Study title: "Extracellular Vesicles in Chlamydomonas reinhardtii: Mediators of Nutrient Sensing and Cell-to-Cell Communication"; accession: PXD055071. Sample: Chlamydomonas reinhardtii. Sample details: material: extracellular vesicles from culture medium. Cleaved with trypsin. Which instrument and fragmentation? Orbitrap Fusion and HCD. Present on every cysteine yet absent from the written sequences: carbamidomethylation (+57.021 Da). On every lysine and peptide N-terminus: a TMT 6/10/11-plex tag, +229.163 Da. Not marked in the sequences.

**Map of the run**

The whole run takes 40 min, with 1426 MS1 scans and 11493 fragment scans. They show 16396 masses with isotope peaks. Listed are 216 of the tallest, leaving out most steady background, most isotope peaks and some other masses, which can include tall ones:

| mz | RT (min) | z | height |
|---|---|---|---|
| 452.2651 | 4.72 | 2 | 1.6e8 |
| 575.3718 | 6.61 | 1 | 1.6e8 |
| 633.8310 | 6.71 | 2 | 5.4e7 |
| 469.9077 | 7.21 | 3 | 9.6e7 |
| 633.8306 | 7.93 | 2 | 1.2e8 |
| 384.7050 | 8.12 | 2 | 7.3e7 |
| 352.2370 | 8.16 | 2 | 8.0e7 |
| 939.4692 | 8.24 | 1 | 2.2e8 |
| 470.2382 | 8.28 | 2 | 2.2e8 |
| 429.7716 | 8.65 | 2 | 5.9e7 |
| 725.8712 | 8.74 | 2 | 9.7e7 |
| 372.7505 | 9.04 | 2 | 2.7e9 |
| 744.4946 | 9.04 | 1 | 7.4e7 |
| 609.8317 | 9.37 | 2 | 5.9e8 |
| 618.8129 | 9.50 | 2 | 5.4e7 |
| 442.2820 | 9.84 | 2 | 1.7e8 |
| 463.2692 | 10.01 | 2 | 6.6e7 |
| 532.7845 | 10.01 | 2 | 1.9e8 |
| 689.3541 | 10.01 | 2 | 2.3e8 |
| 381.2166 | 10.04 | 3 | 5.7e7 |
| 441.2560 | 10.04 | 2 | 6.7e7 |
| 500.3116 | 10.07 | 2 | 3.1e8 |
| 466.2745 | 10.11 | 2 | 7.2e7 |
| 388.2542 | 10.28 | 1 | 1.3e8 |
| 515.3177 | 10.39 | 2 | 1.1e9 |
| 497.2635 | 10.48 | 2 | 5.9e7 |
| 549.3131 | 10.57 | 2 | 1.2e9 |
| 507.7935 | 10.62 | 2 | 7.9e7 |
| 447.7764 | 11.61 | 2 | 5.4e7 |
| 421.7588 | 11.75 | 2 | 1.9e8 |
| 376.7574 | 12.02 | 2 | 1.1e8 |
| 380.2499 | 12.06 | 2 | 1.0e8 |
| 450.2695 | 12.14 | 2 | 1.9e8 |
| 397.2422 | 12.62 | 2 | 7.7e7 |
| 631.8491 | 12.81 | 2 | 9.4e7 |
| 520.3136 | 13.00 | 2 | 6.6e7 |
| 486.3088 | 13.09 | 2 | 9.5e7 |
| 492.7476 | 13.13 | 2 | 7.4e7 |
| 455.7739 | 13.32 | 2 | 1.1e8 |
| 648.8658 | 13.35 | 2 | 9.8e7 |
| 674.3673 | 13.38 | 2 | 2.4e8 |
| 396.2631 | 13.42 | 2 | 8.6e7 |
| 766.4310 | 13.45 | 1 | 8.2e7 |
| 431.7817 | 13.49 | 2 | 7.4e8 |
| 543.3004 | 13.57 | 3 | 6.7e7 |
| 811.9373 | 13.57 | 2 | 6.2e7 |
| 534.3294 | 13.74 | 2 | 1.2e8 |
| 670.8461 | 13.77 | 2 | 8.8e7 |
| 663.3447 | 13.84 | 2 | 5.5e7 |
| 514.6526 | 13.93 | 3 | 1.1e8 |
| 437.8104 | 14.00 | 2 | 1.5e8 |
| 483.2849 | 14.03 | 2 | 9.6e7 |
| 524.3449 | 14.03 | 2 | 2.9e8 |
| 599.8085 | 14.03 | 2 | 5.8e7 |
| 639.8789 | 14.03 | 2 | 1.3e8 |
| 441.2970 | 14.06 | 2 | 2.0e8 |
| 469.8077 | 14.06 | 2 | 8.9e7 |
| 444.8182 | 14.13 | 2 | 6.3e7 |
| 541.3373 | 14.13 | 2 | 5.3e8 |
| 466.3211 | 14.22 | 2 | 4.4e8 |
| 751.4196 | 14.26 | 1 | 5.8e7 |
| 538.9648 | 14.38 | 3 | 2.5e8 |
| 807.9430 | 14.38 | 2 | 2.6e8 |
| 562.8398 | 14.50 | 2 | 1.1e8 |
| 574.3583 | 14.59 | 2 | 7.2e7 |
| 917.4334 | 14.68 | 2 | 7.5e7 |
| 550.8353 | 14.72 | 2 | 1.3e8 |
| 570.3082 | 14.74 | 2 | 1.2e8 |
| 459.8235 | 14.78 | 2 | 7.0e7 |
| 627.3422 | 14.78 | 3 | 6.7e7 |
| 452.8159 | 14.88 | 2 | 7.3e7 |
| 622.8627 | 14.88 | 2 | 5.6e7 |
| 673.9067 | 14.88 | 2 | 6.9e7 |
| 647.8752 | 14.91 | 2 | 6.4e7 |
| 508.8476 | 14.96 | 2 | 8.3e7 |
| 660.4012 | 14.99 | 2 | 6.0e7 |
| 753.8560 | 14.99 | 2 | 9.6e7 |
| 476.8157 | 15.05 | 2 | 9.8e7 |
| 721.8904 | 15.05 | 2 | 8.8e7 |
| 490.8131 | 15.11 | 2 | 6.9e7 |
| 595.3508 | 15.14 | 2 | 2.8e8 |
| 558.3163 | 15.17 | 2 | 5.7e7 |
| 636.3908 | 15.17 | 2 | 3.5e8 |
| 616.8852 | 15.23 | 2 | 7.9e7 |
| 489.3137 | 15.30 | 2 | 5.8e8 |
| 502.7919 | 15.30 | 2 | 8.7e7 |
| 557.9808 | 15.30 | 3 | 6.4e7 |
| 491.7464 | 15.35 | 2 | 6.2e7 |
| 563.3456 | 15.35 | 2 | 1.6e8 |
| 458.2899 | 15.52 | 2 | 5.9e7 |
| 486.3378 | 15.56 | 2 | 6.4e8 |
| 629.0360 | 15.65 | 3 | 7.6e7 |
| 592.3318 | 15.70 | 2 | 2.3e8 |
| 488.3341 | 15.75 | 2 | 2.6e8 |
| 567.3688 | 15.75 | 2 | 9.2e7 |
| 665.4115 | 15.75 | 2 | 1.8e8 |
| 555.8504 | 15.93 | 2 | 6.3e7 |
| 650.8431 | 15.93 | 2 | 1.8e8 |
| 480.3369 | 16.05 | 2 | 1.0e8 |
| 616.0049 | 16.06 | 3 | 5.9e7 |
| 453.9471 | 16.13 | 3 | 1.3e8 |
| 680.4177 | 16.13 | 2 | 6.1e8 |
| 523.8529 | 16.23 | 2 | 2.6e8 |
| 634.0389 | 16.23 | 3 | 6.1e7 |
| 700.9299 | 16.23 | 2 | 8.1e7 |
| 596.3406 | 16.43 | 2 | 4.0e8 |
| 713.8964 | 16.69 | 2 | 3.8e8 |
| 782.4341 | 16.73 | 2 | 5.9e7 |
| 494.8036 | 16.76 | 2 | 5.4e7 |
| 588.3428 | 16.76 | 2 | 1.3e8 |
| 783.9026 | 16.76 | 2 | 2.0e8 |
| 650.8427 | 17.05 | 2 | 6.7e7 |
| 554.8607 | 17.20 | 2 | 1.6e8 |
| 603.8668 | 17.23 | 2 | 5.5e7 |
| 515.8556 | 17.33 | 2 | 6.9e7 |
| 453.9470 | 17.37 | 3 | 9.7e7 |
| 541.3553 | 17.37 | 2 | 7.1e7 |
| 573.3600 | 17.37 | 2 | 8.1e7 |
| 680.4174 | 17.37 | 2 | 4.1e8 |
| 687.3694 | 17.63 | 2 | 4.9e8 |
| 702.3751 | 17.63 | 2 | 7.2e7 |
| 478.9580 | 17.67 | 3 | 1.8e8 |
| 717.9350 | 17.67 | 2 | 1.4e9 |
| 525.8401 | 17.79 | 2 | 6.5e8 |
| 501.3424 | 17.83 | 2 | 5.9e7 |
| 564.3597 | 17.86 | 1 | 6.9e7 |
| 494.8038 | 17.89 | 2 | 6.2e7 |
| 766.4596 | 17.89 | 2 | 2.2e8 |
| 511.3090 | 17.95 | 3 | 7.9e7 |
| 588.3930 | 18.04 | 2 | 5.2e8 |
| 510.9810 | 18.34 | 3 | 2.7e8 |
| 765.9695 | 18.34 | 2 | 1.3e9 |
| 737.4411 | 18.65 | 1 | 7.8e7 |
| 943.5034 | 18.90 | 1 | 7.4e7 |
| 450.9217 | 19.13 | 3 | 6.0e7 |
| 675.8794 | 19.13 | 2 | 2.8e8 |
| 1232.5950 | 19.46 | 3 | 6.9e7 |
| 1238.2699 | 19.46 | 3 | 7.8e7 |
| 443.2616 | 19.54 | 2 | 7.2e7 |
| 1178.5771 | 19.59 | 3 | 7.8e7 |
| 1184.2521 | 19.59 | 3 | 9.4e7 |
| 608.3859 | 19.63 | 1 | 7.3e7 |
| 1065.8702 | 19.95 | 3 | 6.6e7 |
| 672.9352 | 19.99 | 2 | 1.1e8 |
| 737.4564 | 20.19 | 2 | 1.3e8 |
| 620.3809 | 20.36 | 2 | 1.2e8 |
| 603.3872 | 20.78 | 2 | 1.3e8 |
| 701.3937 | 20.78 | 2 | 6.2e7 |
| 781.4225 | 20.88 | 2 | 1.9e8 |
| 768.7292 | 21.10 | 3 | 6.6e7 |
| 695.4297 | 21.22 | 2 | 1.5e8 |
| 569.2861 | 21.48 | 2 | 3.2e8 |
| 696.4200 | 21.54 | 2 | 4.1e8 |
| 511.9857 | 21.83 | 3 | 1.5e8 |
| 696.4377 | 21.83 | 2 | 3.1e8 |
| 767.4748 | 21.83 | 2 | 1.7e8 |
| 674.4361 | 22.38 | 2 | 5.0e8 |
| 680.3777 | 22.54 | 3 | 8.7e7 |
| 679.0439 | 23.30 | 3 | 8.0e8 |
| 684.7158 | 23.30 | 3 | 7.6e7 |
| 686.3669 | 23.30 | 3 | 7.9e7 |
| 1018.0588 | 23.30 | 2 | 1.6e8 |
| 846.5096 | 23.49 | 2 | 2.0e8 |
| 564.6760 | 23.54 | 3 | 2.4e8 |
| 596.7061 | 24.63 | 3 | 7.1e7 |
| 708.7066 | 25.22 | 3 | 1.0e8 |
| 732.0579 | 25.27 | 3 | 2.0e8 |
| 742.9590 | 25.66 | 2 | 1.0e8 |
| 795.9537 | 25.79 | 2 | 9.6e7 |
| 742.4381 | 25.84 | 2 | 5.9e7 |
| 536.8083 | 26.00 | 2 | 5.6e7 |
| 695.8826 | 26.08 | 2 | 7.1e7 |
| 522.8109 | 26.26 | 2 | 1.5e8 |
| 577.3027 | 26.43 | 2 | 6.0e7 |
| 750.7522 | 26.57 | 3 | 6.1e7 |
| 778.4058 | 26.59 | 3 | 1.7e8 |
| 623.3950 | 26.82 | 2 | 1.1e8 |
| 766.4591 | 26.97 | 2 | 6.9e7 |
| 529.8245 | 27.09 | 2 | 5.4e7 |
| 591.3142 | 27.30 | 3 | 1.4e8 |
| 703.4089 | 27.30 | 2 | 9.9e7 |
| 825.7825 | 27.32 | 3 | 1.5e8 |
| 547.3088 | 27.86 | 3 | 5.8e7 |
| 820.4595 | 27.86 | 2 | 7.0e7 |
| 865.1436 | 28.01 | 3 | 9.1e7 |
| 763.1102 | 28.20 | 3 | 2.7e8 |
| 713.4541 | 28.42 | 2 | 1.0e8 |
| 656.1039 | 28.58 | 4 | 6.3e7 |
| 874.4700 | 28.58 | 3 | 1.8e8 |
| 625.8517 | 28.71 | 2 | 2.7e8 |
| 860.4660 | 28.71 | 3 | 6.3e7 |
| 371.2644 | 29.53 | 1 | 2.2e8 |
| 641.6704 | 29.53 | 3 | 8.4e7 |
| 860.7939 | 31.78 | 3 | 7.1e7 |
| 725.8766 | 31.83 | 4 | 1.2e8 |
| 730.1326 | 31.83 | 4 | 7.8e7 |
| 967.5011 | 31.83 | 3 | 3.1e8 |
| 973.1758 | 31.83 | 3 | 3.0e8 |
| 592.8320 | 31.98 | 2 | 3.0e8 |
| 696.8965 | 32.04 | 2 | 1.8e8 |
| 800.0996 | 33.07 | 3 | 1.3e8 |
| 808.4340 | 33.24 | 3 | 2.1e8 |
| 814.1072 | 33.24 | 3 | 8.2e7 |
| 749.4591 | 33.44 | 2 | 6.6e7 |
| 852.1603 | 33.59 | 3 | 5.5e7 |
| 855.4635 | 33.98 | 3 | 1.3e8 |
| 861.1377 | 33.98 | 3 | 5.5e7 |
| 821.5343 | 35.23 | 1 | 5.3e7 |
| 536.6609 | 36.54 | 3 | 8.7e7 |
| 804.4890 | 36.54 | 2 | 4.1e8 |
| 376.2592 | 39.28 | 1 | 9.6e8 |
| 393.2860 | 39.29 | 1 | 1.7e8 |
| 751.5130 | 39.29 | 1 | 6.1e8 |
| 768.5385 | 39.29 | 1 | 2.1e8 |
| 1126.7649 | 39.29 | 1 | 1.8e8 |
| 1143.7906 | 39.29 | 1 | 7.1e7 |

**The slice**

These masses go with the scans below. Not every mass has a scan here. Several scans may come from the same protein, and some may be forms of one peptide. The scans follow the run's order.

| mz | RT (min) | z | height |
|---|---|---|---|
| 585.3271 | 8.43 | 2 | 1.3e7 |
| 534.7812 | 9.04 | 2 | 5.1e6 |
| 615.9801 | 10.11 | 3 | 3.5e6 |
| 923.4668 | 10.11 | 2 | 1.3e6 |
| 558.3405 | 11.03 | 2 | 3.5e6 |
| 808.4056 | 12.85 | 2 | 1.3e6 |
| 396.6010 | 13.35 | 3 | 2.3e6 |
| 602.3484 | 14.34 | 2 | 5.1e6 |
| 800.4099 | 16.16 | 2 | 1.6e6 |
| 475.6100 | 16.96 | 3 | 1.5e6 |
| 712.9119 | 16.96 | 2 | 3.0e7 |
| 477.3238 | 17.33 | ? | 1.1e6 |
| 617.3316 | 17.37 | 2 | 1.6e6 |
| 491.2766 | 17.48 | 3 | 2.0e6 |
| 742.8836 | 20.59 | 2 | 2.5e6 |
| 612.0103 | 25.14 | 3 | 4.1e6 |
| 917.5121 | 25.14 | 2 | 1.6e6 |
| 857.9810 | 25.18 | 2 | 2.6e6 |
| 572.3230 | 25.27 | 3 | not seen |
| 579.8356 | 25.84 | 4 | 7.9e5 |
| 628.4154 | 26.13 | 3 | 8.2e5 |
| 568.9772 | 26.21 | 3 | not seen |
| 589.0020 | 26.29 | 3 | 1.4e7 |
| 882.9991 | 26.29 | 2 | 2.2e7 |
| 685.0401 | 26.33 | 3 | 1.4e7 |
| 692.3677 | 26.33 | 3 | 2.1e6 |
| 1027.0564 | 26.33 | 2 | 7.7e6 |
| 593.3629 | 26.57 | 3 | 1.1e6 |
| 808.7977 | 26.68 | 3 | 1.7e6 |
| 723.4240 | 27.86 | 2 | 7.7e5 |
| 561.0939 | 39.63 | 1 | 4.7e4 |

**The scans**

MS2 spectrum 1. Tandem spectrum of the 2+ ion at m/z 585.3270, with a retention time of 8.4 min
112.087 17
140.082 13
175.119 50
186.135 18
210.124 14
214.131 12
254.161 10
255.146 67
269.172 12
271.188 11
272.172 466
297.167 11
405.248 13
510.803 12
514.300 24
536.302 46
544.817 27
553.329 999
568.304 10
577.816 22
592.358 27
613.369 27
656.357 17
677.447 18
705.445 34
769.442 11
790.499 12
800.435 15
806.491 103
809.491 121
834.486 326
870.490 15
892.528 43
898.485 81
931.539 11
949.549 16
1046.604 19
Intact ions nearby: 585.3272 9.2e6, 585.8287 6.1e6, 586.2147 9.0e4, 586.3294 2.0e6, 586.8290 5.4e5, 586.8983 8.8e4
Ions assigned: no assignments
Sequence: none found

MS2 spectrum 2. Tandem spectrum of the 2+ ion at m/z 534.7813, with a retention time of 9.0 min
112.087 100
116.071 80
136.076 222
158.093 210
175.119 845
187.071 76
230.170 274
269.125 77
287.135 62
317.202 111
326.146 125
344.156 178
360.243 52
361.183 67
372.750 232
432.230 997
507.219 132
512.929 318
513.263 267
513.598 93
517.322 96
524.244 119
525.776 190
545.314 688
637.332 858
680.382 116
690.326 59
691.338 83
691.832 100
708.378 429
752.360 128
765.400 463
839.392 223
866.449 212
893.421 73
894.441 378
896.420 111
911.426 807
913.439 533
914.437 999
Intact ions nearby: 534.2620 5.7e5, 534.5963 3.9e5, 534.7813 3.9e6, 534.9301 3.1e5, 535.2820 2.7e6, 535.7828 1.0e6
Ions assigned: y1 (175.119), y3 (361.183), y4 (524.244), y5 (637.332), y6 (752.360), b1 (317.202), b2 (432.230), b3 (545.314), b4 (708.378), b5 (765.400), b6 (894.441), y1-NH3 (158.093), y2-NH3 (287.135), y3-NH3 (344.156), y4-NH3 (507.219), a3 (517.322), a4 (680.382), a6 (866.449), prec-H2O²⁺ (525.776), int(GE) (187.071), Imm-R-NH3 (112.087), Imm-Y (136.076), whole tag (230.170)
Sequence: SDIYGER (99%)

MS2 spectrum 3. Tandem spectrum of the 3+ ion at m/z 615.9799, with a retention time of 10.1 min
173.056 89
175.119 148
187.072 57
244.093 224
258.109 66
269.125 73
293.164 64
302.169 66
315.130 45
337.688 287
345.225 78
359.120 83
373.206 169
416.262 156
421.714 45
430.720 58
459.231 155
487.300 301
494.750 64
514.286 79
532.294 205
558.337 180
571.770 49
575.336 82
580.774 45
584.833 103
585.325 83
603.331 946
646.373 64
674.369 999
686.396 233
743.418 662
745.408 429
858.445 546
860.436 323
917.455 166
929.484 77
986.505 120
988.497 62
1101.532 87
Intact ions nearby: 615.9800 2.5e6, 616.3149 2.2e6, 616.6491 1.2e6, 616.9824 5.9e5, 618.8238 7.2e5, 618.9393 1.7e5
Ions assigned: y1 (175.119), y3 (345.225), y4 (416.262), y5 (487.300), y6 (558.337), y8 (686.396), y9 (743.418), y10 (858.445), y11 (929.484), y12 (986.505), y13 (1101.532), b4 (532.294), b5 (603.331), b6 (674.369), b7 (745.408), b8 (860.436), b9 (917.455), b10 (988.497), b4-H2O (514.286), b5-H2O (585.325), a5 (575.336), a6 (646.373), int(DG) (173.056), int(AD) (187.072), int(ADG) (244.093), int(AAD) (258.109), int(AADG) (315.130), int(DGAD) (359.120)
Sequence: ASGSAAADGADGAGAAAAVR (99%)

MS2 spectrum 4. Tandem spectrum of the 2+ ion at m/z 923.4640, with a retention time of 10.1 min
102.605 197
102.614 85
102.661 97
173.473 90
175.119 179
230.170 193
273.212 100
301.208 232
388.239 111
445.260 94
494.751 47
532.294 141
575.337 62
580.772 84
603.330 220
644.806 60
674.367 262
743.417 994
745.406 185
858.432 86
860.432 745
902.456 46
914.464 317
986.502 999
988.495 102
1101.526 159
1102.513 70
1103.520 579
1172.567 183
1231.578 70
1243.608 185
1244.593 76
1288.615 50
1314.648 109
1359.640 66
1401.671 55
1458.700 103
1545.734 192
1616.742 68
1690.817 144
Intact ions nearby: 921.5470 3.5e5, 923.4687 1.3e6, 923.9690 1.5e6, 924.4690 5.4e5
The same neutral mass as scan 3, in a different charge state and at about the same time. Shared peaks include that scan's b6, b7, b8, b10, y1, y9, y12 and y13.
Ions assigned: y1 (175.119), y9 (743.417), y12 (986.502), y13 (1101.526), y14 (1172.567), y15 (1243.608), y16 (1314.648), y17 (1401.671), y18 (1458.700), y19 (1545.734), b1 (301.208), b2 (388.239), b3 (445.260), b4 (532.294), b5 (603.330), b6 (674.367), b7 (745.406), b8 (860.432), b10 (988.495), b11 (1103.520), b13 (1231.578), b15 (1359.640), a1 (273.212), a5 (575.337), prec-H2O²⁺ (914.464), whole tag (230.170)
Sequence: ASGSAAADGADGAGAAAAVR (99%)

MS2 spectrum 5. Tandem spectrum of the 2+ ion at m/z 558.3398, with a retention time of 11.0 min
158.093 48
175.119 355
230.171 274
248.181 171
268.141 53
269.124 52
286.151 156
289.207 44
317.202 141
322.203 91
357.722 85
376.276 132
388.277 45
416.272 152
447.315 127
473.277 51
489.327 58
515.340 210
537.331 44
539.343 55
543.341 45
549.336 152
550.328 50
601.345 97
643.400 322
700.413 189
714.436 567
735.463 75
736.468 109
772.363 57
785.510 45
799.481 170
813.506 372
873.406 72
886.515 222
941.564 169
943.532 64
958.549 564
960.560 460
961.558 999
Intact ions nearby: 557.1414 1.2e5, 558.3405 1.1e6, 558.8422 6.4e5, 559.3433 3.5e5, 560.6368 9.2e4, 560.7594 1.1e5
Ions assigned: y1 (175.119), y5 (601.345), y6 (700.413), y7 (799.481), b1 (317.202), b2 (416.272), b3 (515.340), b4 (643.400), b5 (714.436), b6 (813.506), b7 (941.564), y1-NH3 (158.093), y2-NH3 (286.151), a1 (289.207), a2 (388.277), a6 (785.510), prec-H2O²⁺ (549.336), whole tag (230.171)
Sequence: SVVQAVQR (99%)

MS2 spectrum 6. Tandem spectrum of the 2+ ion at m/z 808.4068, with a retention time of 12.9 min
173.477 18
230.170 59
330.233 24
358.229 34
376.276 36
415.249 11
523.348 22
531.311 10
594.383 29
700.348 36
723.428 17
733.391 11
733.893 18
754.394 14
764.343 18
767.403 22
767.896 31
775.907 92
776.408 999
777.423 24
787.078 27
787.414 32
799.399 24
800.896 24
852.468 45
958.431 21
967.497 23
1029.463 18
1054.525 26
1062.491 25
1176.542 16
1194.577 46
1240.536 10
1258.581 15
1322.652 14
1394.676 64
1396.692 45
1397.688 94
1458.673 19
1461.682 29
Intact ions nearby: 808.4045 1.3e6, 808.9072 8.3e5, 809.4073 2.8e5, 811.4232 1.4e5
Ions assigned: y1 (376.276), y2 (523.348), y3 (594.383), y4 (723.428), y5 (852.468), y6 (967.497), y7 (1054.525), y9 (1258.581), b1 (358.229), b2 (415.249), b5 (764.343), b9 (1240.536), y9-CH4SO (1194.577), b5-CH4SO (700.348), b7-CH4SO (958.431), b8-CH4SO (1029.463), b9-CH4SO (1176.542), a1 (330.233), prec-CH4SO²⁺ (776.408), prec-H2O²⁺ (799.399), whole tag (230.170)
Sequence: QGM(ox)SDEEAFK (99%)

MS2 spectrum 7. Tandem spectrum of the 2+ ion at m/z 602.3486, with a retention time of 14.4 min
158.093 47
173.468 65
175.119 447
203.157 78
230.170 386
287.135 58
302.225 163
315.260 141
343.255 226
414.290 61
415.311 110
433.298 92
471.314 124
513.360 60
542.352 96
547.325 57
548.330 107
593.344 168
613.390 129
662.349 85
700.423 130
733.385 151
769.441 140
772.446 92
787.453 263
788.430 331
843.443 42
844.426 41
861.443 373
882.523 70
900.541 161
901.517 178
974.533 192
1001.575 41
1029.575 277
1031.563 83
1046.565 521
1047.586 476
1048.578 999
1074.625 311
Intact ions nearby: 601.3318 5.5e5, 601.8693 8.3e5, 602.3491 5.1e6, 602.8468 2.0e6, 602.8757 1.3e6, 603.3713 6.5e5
Ions assigned: y1 (175.119), y6 (662.349), y7 (733.385), y8 (861.443), b1 (343.255), b2 (471.314), b3 (542.352), b4 (613.390), b5 (700.423), b6 (787.453), b7 (900.541), b8 (1029.575), y1-NH3 (158.093), y2-NH3 (287.135), b6-H2O (769.441), b7-H2O (882.523), a1 (315.260), prec-H2O²⁺ (593.344), whole tag (230.170)
Sequence: LQAASSLER (99%)

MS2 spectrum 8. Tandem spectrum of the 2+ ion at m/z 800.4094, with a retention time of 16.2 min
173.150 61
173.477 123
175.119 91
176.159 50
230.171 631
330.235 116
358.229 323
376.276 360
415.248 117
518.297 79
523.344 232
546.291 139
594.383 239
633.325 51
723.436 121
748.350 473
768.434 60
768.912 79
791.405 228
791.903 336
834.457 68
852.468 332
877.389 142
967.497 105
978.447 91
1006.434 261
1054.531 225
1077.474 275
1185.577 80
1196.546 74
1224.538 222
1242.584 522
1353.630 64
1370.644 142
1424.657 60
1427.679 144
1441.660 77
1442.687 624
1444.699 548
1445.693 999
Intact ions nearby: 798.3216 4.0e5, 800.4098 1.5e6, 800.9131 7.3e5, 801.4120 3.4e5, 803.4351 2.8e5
Relative to scan 6, the neutral mass is about 15.99 Da lighter. Recurring here: that scan's b1, b2, y1, y2, y3, y5, y6 and y7. Moved by the same mass: that scan's b5 to 748.350, b9 to 1224.538, y9 to 1242.584.
Ions assigned: y1 (376.276), y2 (523.344), y3 (594.383), y5 (852.468), y6 (967.497), y7 (1054.531), y8 (1185.577), y9 (1242.584), b1 (358.229), b2 (415.248), b3 (546.291), b4 (633.325), b5 (748.350), b6 (877.389), b7 (1006.434), b8 (1077.474), b9 (1224.538), y5-H2O (834.457), a1 (330.235), a3 (518.297), a7 (978.447), a9 (1196.546), prec-H2O²⁺ (791.405), prec-NH3²⁺ (791.903), whole tag (230.171)
Sequence: QGMSDEEAFK (99%)

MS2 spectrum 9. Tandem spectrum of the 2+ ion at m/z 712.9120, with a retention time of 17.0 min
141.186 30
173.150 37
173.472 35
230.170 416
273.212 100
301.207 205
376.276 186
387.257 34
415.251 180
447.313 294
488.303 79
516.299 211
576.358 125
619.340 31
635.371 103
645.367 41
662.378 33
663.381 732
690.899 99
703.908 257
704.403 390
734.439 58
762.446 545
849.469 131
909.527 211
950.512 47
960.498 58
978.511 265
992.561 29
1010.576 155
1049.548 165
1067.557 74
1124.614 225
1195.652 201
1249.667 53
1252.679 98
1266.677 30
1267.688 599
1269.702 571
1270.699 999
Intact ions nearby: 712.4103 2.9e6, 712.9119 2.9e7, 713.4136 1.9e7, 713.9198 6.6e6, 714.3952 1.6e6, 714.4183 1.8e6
Ions assigned: y1 (376.276), y2 (447.313), y3 (576.358), y6 (909.527), y7 (1010.576), y8 (1124.614), b1 (301.207), b2 (415.251), b3 (516.299), b6 (849.469), b7 (978.511), b8 (1049.548), y7-H2O (992.561), b7-H2O (960.498), a1 (273.212), a2 (387.257), a3 (488.303), a7 (950.512), prec-H2O²⁺ (703.908), prec-NH3²⁺ (704.403), whole tag (230.170)
Sequence: ANTFVSEAK (99%)

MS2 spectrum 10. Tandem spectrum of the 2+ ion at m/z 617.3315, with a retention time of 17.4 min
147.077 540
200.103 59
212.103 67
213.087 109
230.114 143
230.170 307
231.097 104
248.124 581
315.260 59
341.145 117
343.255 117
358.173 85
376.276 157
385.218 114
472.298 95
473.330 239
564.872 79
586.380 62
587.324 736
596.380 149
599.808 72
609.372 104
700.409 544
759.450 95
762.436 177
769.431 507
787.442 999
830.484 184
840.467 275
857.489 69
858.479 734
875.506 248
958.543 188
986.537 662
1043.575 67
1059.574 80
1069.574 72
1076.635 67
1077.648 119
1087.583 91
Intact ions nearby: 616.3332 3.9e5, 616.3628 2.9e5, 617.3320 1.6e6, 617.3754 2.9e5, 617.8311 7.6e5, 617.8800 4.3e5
Ions assigned: y1 (147.077), y2 (248.124), b1 (343.255), b2 (472.298), b3 (587.324), b4 (700.409), b5 (787.442), b6 (858.479), b7 (986.537), b8 (1087.583), y2-H2O (230.114), y2-NH3 (231.097), y3-H2O (358.173), b5-H2O (769.431), b6-H2O (840.467), b8-H2O (1069.574), a1 (315.260), a5 (759.450), a6 (830.484), a7 (958.543), int(AQ) (200.103), whole tag (230.170)
Sequence: IEDLSAQTQ (99%)

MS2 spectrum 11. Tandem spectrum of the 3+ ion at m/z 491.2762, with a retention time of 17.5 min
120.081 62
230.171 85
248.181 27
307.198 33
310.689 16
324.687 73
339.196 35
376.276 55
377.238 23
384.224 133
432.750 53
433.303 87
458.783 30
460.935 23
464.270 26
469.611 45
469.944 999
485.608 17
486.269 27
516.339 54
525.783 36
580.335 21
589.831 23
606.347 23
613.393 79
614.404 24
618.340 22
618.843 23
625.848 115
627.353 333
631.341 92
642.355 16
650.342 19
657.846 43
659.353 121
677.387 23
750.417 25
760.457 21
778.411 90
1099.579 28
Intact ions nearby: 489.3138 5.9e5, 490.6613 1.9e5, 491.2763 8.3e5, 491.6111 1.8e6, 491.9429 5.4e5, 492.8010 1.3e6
Ions assigned: y1 (376.276), y2 (433.303), y3 (580.335), y4 (677.387), y4²⁺ (339.196), b1 (377.238), b3²⁺ (324.687), y3-CH4SO (516.339), y4-CH4SO (613.393), y4-CH4SO²⁺ (307.198), y5-CH4SO (760.457), b3-NH3 (631.341), b4-NH3 (778.411), a2 (464.270), prec-CH4SO³⁺ (469.944), prec-NH3³⁺ (485.608), Imm-F (120.081), whole tag (230.171)
Sequence: FDRFPM(ox)GK (99%)

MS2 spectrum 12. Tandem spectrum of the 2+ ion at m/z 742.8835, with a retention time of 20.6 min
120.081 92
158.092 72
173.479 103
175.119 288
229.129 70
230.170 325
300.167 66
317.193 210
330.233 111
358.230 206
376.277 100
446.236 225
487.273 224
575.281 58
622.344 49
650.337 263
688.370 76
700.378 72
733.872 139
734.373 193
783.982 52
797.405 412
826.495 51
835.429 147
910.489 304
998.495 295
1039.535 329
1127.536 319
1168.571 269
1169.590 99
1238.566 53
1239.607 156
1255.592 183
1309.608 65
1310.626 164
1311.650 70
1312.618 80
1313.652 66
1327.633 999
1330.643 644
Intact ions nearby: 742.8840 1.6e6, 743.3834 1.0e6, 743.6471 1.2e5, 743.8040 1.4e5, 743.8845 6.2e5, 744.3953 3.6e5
Ions assigned: y1 (175.119), y3 (317.193), y4 (446.236), y5 (575.281), y6 (688.370), y7 (835.429), y8 (998.495), y9 (1127.536), b1 (358.230), b2 (487.273), b3 (650.337), b4 (797.405), b5 (910.489), b6 (1039.535), b7 (1168.571), b8 (1239.607), b9 (1310.626), y1-NH3 (158.092), y2-NH3 (229.129), y3-NH3 (300.167), a1 (330.233), a3 (622.344), prec-H2O²⁺ (733.872), prec-NH3²⁺ (734.373), Imm-F (120.081), whole tag (230.170)
Sequence: QEYFIEEAAR (99%)

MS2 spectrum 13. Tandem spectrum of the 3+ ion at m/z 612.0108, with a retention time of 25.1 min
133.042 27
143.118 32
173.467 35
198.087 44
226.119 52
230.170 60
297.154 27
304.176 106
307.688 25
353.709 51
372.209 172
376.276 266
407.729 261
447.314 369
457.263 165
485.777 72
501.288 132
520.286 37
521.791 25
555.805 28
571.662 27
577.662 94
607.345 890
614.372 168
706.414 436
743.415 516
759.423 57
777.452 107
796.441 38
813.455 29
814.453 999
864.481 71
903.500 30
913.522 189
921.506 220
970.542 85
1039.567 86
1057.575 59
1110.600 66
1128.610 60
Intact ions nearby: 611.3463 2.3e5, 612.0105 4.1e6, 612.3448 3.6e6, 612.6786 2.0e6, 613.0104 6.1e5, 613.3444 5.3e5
Ions assigned: y1 (376.276), y2 (447.314), y3 (607.345), y3²⁺ (304.176), y4 (706.414), y4²⁺ (353.709), y5 (777.452), y6 (864.481), y7 (921.506), b3 (501.288), b4 (614.372), b5 (743.415), b6 (814.453), b7 (913.522), b8 (970.542), b9 (1057.575), b10 (1128.610), y7-H2O (903.500), b6-H2O (796.441), b9-H2O (1039.567), b10-H2O (1110.600), Imm-C(cam) (133.042), whole tag (230.170)
Sequence: AAELEAVGSAVCAK (99%)

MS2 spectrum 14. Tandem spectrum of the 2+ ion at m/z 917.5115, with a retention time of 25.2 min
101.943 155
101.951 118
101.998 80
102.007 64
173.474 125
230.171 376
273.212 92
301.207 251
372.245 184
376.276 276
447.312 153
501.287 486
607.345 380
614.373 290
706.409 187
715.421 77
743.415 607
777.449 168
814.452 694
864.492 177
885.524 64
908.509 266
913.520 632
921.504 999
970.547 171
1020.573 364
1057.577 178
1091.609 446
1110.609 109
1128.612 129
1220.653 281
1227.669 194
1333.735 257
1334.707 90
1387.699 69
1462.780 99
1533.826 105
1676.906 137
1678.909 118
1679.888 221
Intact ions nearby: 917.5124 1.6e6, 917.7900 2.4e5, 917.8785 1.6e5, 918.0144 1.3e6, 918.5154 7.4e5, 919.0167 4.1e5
The same neutral mass as scan 13, in a different charge state and at about the same time. Recurring here: scan 13's b9, b10, y1, y2, y3, y4, y5 and y7.
Ions assigned: y1 (376.276), y2 (447.312), y3 (607.345), y4 (706.409), y5 (777.449), y7 (921.504), y8 (1020.573), y9 (1091.609), y10 (1220.653), y11 (1333.735), y12 (1462.780), y13 (1533.826), b1 (301.207), b2 (372.245), b3 (501.287), b4 (614.373), b5 (743.415), b6 (814.452), b7 (913.520), b8 (970.547), b9 (1057.577), b10 (1128.612), b11 (1227.669), b12 (1387.699), b10-H2O (1110.609), a1 (273.212), a5 (715.421), a7 (885.524), prec-H2O²⁺ (908.509), whole tag (230.171)
Sequence: AAELEAVGSAVCAK (99%)

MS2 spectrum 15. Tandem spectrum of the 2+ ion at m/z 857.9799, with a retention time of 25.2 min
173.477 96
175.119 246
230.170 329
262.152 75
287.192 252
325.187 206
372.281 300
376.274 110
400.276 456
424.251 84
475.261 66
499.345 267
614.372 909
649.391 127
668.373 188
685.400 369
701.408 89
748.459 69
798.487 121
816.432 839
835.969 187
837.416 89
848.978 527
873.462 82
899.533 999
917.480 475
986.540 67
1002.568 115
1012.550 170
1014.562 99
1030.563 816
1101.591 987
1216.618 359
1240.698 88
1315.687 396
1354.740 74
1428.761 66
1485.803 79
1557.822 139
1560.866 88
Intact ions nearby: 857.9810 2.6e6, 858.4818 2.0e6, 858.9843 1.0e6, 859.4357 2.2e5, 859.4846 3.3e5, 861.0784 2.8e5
Ions assigned: y1 (175.119), y2 (262.152), y4 (475.261), y6 (685.400), y7 (798.487), y8 (899.533), y9 (1014.562), y10 (1101.591), y11 (1216.618), y12 (1315.687), y13 (1428.761), b1 (287.192), b2 (400.276), b3 (499.345), b4 (614.372), b5 (701.408), b6 (816.432), b7 (917.480), b8 (1030.563), b10 (1240.698), b11 (1354.740), y6-NH3 (668.373), b8-H2O (1012.550), a2 (372.281), a8 (1002.568), prec-H2O²⁺ (848.978), int(PLN) (325.187), whole tag (230.170)
Sequence: GIVDSDTLPLNVSR (99%)

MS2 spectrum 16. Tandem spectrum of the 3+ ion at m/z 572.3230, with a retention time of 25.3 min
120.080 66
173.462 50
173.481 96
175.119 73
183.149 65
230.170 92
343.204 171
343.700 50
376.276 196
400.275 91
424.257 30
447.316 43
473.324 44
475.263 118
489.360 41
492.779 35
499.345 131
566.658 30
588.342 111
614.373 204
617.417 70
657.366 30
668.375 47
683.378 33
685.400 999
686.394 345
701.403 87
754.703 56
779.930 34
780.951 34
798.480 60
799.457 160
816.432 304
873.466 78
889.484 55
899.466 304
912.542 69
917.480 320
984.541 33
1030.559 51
The same neutral mass as scan 15, at another charge and at about the same time. The peaks in common include that scan's b5, b6, b7, b8, y1, y4, y6 and y7.
Ions assigned: y1 (175.119), y4 (475.263), y5 (588.342), y6 (685.400), y6²⁺ (343.204), y7 (798.480), b2 (400.275), b3 (499.345), b4 (614.373), b5 (701.403), b6 (816.432), b7 (917.480), b8 (1030.559), y6-NH3 (668.375), b7-H2O (899.466), a7 (889.484), int(PLNV) (424.257), whole tag (230.170)
Sequence: GIVDSDTLPLNVSR (99%)

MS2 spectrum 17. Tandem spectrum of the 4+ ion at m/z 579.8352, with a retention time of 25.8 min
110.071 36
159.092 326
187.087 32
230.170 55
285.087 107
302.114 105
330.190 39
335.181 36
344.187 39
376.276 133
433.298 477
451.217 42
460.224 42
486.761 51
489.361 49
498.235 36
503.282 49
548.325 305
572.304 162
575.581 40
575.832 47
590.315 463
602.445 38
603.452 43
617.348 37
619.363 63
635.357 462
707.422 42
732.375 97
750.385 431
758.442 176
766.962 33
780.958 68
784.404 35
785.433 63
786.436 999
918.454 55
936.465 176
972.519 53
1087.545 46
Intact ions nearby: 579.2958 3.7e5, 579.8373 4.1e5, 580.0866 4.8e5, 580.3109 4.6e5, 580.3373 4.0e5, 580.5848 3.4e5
Ions assigned: y1 (376.276), y3 (619.363), b9²⁺ (707.422), b10²⁺ (780.958), prec-NH3⁴⁺ (575.581), Imm-H (110.071), whole tag (230.170), prec-NH3⁴⁺+i (575.832)
Sequence: VAELLDKEGFHNEK (70%); or something else (30%)

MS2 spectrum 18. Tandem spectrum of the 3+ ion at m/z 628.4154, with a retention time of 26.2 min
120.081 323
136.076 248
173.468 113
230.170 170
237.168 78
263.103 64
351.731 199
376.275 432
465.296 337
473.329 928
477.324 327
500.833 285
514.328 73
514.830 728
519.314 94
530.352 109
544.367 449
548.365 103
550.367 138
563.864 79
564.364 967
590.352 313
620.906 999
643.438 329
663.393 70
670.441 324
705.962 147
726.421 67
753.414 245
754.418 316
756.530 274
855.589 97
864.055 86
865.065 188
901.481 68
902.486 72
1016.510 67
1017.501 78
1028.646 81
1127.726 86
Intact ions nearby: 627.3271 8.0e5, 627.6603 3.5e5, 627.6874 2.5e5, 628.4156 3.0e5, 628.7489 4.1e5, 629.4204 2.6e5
Ions assigned: y1 (376.275), y2 (473.329), y2²⁺ (237.168), y3 (544.367), y4 (643.438), y6 (855.589), b2²⁺ (351.731), b4²⁺ (465.296), b5 (1028.646), b5²⁺ (514.830), b6 (1127.726), b6²⁺ (564.364), b7²⁺ (620.906), b8²⁺ (670.441), b9²⁺ (705.962), whole tag (230.170)
Sequence: KDINVVLVAPK (99%)

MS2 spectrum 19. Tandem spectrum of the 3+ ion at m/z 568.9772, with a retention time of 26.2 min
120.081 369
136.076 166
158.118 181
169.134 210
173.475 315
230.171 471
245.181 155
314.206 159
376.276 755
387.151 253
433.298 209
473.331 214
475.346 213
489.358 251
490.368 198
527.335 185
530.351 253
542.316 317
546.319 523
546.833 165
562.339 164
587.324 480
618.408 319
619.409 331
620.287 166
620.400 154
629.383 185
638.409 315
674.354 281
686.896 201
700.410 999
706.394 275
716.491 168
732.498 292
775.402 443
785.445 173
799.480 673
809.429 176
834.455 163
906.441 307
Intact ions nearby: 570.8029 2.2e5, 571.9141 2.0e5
Ions assigned: y6 (674.354), y7 (775.402), y8 (906.441), b3 (587.324), b4 (700.410), b5 (799.480), whole tag (230.171)
Sequence: DIELVMTQANVSR (90%)

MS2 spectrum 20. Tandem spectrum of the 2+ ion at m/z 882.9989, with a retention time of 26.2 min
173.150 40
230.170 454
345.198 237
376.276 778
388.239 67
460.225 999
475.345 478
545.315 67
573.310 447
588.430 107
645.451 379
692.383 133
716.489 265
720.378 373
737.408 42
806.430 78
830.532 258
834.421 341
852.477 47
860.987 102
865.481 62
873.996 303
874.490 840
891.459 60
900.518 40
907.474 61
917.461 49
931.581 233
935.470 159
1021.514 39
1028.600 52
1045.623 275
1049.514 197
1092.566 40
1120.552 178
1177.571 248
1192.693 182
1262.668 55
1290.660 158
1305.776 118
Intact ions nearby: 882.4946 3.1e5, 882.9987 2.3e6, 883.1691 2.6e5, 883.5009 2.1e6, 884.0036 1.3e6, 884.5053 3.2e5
Ions assigned: y1 (376.276), y2 (475.345), y3 (588.430), y4 (645.451), y5 (716.489), y6 (830.532), y7 (931.581), y8 (1045.623), y9 (1192.693), y10 (1305.776), b1 (345.198), b2 (460.225), b3 (573.310), b4 (720.378), b5 (834.421), b6 (935.470), b7 (1049.514), b8 (1120.552), b9 (1177.571), b10 (1290.660), y8-NH3 (1028.600), b6-H2O (917.461), a3 (545.315), a4 (692.383), a5 (806.430), a6 (907.474), a7 (1021.514), a10 (1262.668), prec-H2O²⁺ (873.996), prec-NH3²⁺ (874.490), whole tag (230.170)
Sequence: DDLFNTNAGIVK (99%)

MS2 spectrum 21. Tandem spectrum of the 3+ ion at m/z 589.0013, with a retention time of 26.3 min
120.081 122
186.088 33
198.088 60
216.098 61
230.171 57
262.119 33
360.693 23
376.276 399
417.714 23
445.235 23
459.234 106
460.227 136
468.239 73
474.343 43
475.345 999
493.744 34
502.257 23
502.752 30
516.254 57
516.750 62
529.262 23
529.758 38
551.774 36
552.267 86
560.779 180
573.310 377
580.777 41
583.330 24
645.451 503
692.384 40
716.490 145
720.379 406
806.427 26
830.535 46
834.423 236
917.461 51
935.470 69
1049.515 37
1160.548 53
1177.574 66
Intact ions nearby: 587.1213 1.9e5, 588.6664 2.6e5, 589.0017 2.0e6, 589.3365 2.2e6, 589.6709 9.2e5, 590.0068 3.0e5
Same neutral mass as scan 20, in a different charge state and at about the same time. The peaks in common include that scan's b6, b7, b9, y1, y2, y4, y5 and y6.
Ions assigned: y1 (376.276), y2 (475.345), y4 (645.451), y5 (716.490), y6 (830.535), b2 (460.227), b3 (573.310), b4 (720.379), b5 (834.423), b6 (935.470), b7 (1049.515), b9 (1177.574), b6-H2O (917.461), b9-NH3 (1160.548), a4 (692.384), a5 (806.427), prec-NH3³⁺ (583.330), int(NA) (186.088), int(NT-H2O) (198.088), int(NT) (216.098), int(FN) (262.119), Imm-F (120.081), whole tag (230.171)
Sequence: DDLFNTNAGIVK (99%)

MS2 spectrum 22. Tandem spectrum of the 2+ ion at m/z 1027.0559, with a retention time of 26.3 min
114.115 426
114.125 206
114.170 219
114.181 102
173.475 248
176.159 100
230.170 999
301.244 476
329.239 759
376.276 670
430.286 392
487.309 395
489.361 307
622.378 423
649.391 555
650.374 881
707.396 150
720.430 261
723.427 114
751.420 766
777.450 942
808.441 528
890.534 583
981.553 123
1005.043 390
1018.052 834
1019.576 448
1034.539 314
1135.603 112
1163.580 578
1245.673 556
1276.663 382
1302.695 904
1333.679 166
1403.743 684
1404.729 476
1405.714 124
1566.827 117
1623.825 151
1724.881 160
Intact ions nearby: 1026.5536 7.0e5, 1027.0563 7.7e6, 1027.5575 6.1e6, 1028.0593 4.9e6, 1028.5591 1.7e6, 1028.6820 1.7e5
Ions assigned: y1 (376.276), y2 (489.361), y3 (649.391), y4 (720.430), y5 (777.450), y6 (890.534), y7 (1019.576), y9 (1245.673), y10 (1302.695), y11 (1403.743), y13 (1623.825), y14 (1724.881), b1 (329.239), b2 (430.286), b3 (487.309), b4 (650.374), b5 (751.420), b6 (808.441), b8 (1034.539), b9 (1163.580), b10 (1276.663), b11 (1333.679), b12 (1404.729), a1 (301.244), a4 (622.378), a5 (723.427), prec-H2O²⁺ (1018.052), whole tag (230.170)
Sequence: VTGYTGPEELGACLK (99%)

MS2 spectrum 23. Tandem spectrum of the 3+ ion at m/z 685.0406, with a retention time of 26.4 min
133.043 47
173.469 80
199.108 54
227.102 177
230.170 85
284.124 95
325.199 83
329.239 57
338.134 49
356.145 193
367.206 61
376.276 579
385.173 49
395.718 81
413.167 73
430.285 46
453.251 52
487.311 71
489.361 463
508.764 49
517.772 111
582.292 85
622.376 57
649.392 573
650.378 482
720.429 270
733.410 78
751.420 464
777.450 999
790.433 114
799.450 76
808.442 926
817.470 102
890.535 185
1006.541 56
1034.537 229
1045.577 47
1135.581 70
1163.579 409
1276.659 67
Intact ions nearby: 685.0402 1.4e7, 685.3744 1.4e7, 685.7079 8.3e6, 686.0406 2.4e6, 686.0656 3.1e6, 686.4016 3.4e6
The same neutral mass as scan 22, in a different charge state and at about the same time. Recurring here: that scan's b9, b10, y1, y2, y3, y4, y5 and y6.
Ions assigned: y1 (376.276), y2 (489.361), y3 (649.392), y3²⁺ (325.199), y4 (720.429), y5 (777.450), y6 (890.535), b1 (329.239), b2 (430.285), b3 (487.311), b4 (650.378), b5 (751.420), b6 (808.442), b8 (1034.537), b9 (1163.579), b10 (1276.659), b5-H2O (733.410), b6-H2O (790.433), a4 (622.376), a8 (1006.541), a9 (1135.581), int(PE-CO) (199.108), int(PE) (227.102), int(GPE) (284.124), int(PEE-H2O) (338.134), int(PEE) (356.145), int(TGPE) (385.173), int(GPEE) (413.167), Imm-C(cam) (133.043), whole tag (230.170)
Sequence: VTGYTGPEELGACLK (99%)

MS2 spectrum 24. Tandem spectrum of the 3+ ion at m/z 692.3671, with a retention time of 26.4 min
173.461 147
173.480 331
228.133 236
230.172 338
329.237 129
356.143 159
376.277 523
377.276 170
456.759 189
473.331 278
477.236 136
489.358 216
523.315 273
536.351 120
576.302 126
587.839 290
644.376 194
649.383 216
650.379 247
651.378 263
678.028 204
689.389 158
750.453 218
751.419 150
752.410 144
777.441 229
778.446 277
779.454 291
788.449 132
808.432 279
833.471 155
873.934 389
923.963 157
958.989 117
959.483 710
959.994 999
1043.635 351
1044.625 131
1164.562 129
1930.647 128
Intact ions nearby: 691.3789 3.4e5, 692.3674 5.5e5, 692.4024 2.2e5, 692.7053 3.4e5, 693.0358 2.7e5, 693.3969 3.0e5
Against scan 23, the neutral mass is about 21.98 Da heavier. The peaks in common include scan 23's b1, b4, b5, b6, y1, y2, y3 and y5.
Ions assigned: y1 (376.277), y2 (489.358), y3 (649.383), y5 (777.441), y14²⁺ (873.934), b1 (329.237), b4 (650.379), b5 (751.419), b6 (808.432)
Sequence: VTGYTGPEELGACLK, carrying a sodium ion in place of a proton (+21.982 Da) at an undetermined site (90%)

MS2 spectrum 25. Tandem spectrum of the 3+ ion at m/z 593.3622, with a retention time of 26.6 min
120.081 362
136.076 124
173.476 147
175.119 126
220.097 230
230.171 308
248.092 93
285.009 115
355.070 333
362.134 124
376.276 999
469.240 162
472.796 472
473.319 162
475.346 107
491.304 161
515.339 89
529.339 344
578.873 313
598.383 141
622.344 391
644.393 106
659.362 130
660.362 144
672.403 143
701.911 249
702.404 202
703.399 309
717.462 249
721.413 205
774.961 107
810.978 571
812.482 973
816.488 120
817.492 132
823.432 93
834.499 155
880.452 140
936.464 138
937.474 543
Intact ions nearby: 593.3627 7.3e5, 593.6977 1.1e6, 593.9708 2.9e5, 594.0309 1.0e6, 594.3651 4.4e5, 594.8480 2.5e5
Ions assigned: y1 (376.276), y2 (491.304), y3 (622.344), y4 (721.413), y5 (834.499), b4²⁺ (472.796), b5²⁺ (529.339), b6²⁺ (578.873), b7²⁺ (644.393), b8²⁺ (701.911), y4-H2O (703.399), y5-H2O (816.488), whole tag (230.171)
Sequence: DKLELVMDK (99%)

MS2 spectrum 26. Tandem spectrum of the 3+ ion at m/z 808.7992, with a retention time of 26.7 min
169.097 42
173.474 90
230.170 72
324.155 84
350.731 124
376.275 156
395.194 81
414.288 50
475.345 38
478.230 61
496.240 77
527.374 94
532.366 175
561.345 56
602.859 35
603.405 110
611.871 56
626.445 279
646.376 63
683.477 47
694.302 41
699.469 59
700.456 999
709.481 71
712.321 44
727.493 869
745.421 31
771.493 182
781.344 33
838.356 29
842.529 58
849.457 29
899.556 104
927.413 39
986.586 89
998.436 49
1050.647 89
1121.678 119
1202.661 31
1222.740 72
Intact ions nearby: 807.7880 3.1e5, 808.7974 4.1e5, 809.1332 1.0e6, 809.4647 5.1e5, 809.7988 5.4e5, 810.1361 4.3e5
Ions assigned: y1 (376.275), y2 (475.345), y3 (532.366), y4 (603.405), y5 (700.456), y5²⁺ (350.731), y6 (771.493), y7 (842.529), y8 (899.556), y9 (986.586), y11 (1202.661), y16²⁺ (849.457), b2 (414.288), b3 (527.374), b4 (626.445), b5 (727.493), b8 (1050.647), b9 (1121.678), b10 (1222.740), b5-H2O (709.481), int(AP) (169.097), int(PPE) (324.155), int(PPEA) (395.194), int(PPEAT) (496.240), whole tag (230.170)
Sequence: ALLVTPPEATSESGAAPAGVK (99%)

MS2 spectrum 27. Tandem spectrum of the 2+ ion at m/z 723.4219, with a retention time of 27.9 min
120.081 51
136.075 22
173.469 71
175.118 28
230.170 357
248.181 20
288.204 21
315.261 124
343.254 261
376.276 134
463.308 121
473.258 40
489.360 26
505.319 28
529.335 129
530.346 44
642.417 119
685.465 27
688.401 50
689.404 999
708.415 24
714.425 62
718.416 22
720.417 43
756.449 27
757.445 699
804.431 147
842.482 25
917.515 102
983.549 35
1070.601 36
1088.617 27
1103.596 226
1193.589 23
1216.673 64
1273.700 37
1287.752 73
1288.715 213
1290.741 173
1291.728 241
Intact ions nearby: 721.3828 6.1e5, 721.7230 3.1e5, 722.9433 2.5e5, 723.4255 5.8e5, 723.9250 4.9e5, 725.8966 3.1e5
Ions assigned: y1 (376.276), y2 (463.308), y4 (689.404), y5 (804.431), y6 (917.515), y7 (1103.596), b1 (343.254), b2 (529.335), b3 (642.417), b4 (757.445), b6 (983.549), a1 (315.261), prec-H2O²⁺ (714.425), whole tag (230.170)
Sequence: IWLDPESK (99%)

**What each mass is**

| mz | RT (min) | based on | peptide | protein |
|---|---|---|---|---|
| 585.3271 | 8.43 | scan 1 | not assigned | - |
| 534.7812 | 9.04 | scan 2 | SDIYGER | Acetohydroxy-acid reductoisomerase (A8IAT4) |
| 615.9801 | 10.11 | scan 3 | ASGSAAADGADGAGAAAAVR | Uncharacterized protein (A0A2K3D9Y6) |
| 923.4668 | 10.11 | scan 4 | ASGSAAADGADGAGAAAAVR | Uncharacterized protein (A0A2K3D9Y6) |
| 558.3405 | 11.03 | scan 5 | SVVQAVQR | Acetohydroxy-acid reductoisomerase (A8IAT4) |
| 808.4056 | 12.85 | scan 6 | QGM(ox)SDEEAFK | Acetohydroxy-acid reductoisomerase (A8IAT4) |
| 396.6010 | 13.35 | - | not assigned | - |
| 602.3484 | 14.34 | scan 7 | LQAASSLER | Uncharacterized protein (A0A2K3D9Y6) |
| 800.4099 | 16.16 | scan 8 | QGMSDEEAFK | Acetohydroxy-acid reductoisomerase (A8IAT4) |
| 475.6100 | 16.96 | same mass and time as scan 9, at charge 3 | ANTFVSEAK | MDH2 |
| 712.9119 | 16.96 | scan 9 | ANTFVSEAK | MDH2 |
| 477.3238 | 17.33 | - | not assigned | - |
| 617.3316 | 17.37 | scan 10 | IEDLSAQTQ | NAC-A/B domain-containing protein (A0A2K3CWF7) |
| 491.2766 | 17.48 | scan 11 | FDRFPM(ox)GK | Acetohydroxy-acid reductoisomerase (A8IAT4) |
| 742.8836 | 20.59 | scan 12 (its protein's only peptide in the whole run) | QEYFIEEAAR | ABC transporter, multidrug resistance associated protein (A0A2K3E226) (rests on one peptide) |
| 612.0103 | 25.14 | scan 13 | AAELEAVGSAVCAK | CBS domain-containing protein (A8J5B8) |
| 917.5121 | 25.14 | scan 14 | AAELEAVGSAVCAK | CBS domain-containing protein (A8J5B8) |
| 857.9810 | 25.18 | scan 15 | GIVDSDTLPLNVSR | HSP90B |
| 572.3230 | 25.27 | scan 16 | GIVDSDTLPLNVSR | HSP90B |
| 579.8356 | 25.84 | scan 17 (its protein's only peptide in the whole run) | VAELLDKEGFHNEK (uncertain) | Uncharacterized protein (A8I7B3), if the peptide is right (rests on one peptide) |
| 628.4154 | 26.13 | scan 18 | KDINVVLVAPK | Acetohydroxy-acid reductoisomerase (A8IAT4) |
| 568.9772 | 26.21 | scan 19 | DIELVMTQANVSR | NAC-A/B domain-containing protein (A0A2K3CWF7) |
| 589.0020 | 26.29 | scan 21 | DDLFNTNAGIVK | MDH2 |
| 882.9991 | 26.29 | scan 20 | DDLFNTNAGIVK | MDH2 |
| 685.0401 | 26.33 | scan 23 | VTGYTGPEELGACLK | MDH2 |
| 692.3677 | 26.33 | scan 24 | VTGYTGPEELGACLK and a sodium ion in place of a proton (+21.982 Da), position not fixed by the fragments | MDH2 |
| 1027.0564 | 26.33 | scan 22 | VTGYTGPEELGACLK | MDH2 |
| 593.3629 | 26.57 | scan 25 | DKLELVMDK | CBS domain-containing protein (A8J5B8) |
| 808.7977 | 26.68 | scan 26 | ALLVTPPEATSESGAAPAGVK | Uncharacterized protein (A0A2K3D9Y6) |
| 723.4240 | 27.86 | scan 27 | IWLDPESK | HSP90B |
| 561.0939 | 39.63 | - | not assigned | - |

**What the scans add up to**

- Scans 2, 5, 6, 8, 11 and 18: 5 peptides of Acetohydroxy-acid reductoisomerase (CHLRE_10g434750v5, A8IAT4). These scans cover residues 198-208, 270-276, 297-306 and 370-385 of its 555 residues.
- Scans 3, 4, 7 and 26: 3 peptides of Uncharacterized protein (CHLRE_10g432450v5, A0A2K3D9Y6). These scans cover residues 546-566, 808-816 and 914-933 of its 1577 residues.
- Scans 9, 20, 21, 22, 23 and 24: 3 peptides of malate dehydrogenase (MDH2, P93106). These scans cover residues 89-103, 123-134 and 189-197 of its 355 residues.
- Scans 10 and 19: 2 peptides of NAC-A/B domain-containing protein (CHLRE_15g635600v5, A0A2K3CWF7). These scans cover residues 105-113 and 166-178 of its 201 residues.
- Scans 13, 14 and 25: 2 peptides of CBS domain-containing protein (CHLRE_12g528000v5, A8J5B8). These scans cover residues 98-111 and 205-213 of its 409 residues.
- Scans 15, 16 and 27: 2 peptides of Heat shock protein 90B (HSP90B, A0A220IUF1). These scans cover residues 134-141 and 438-451 of its 819 residues.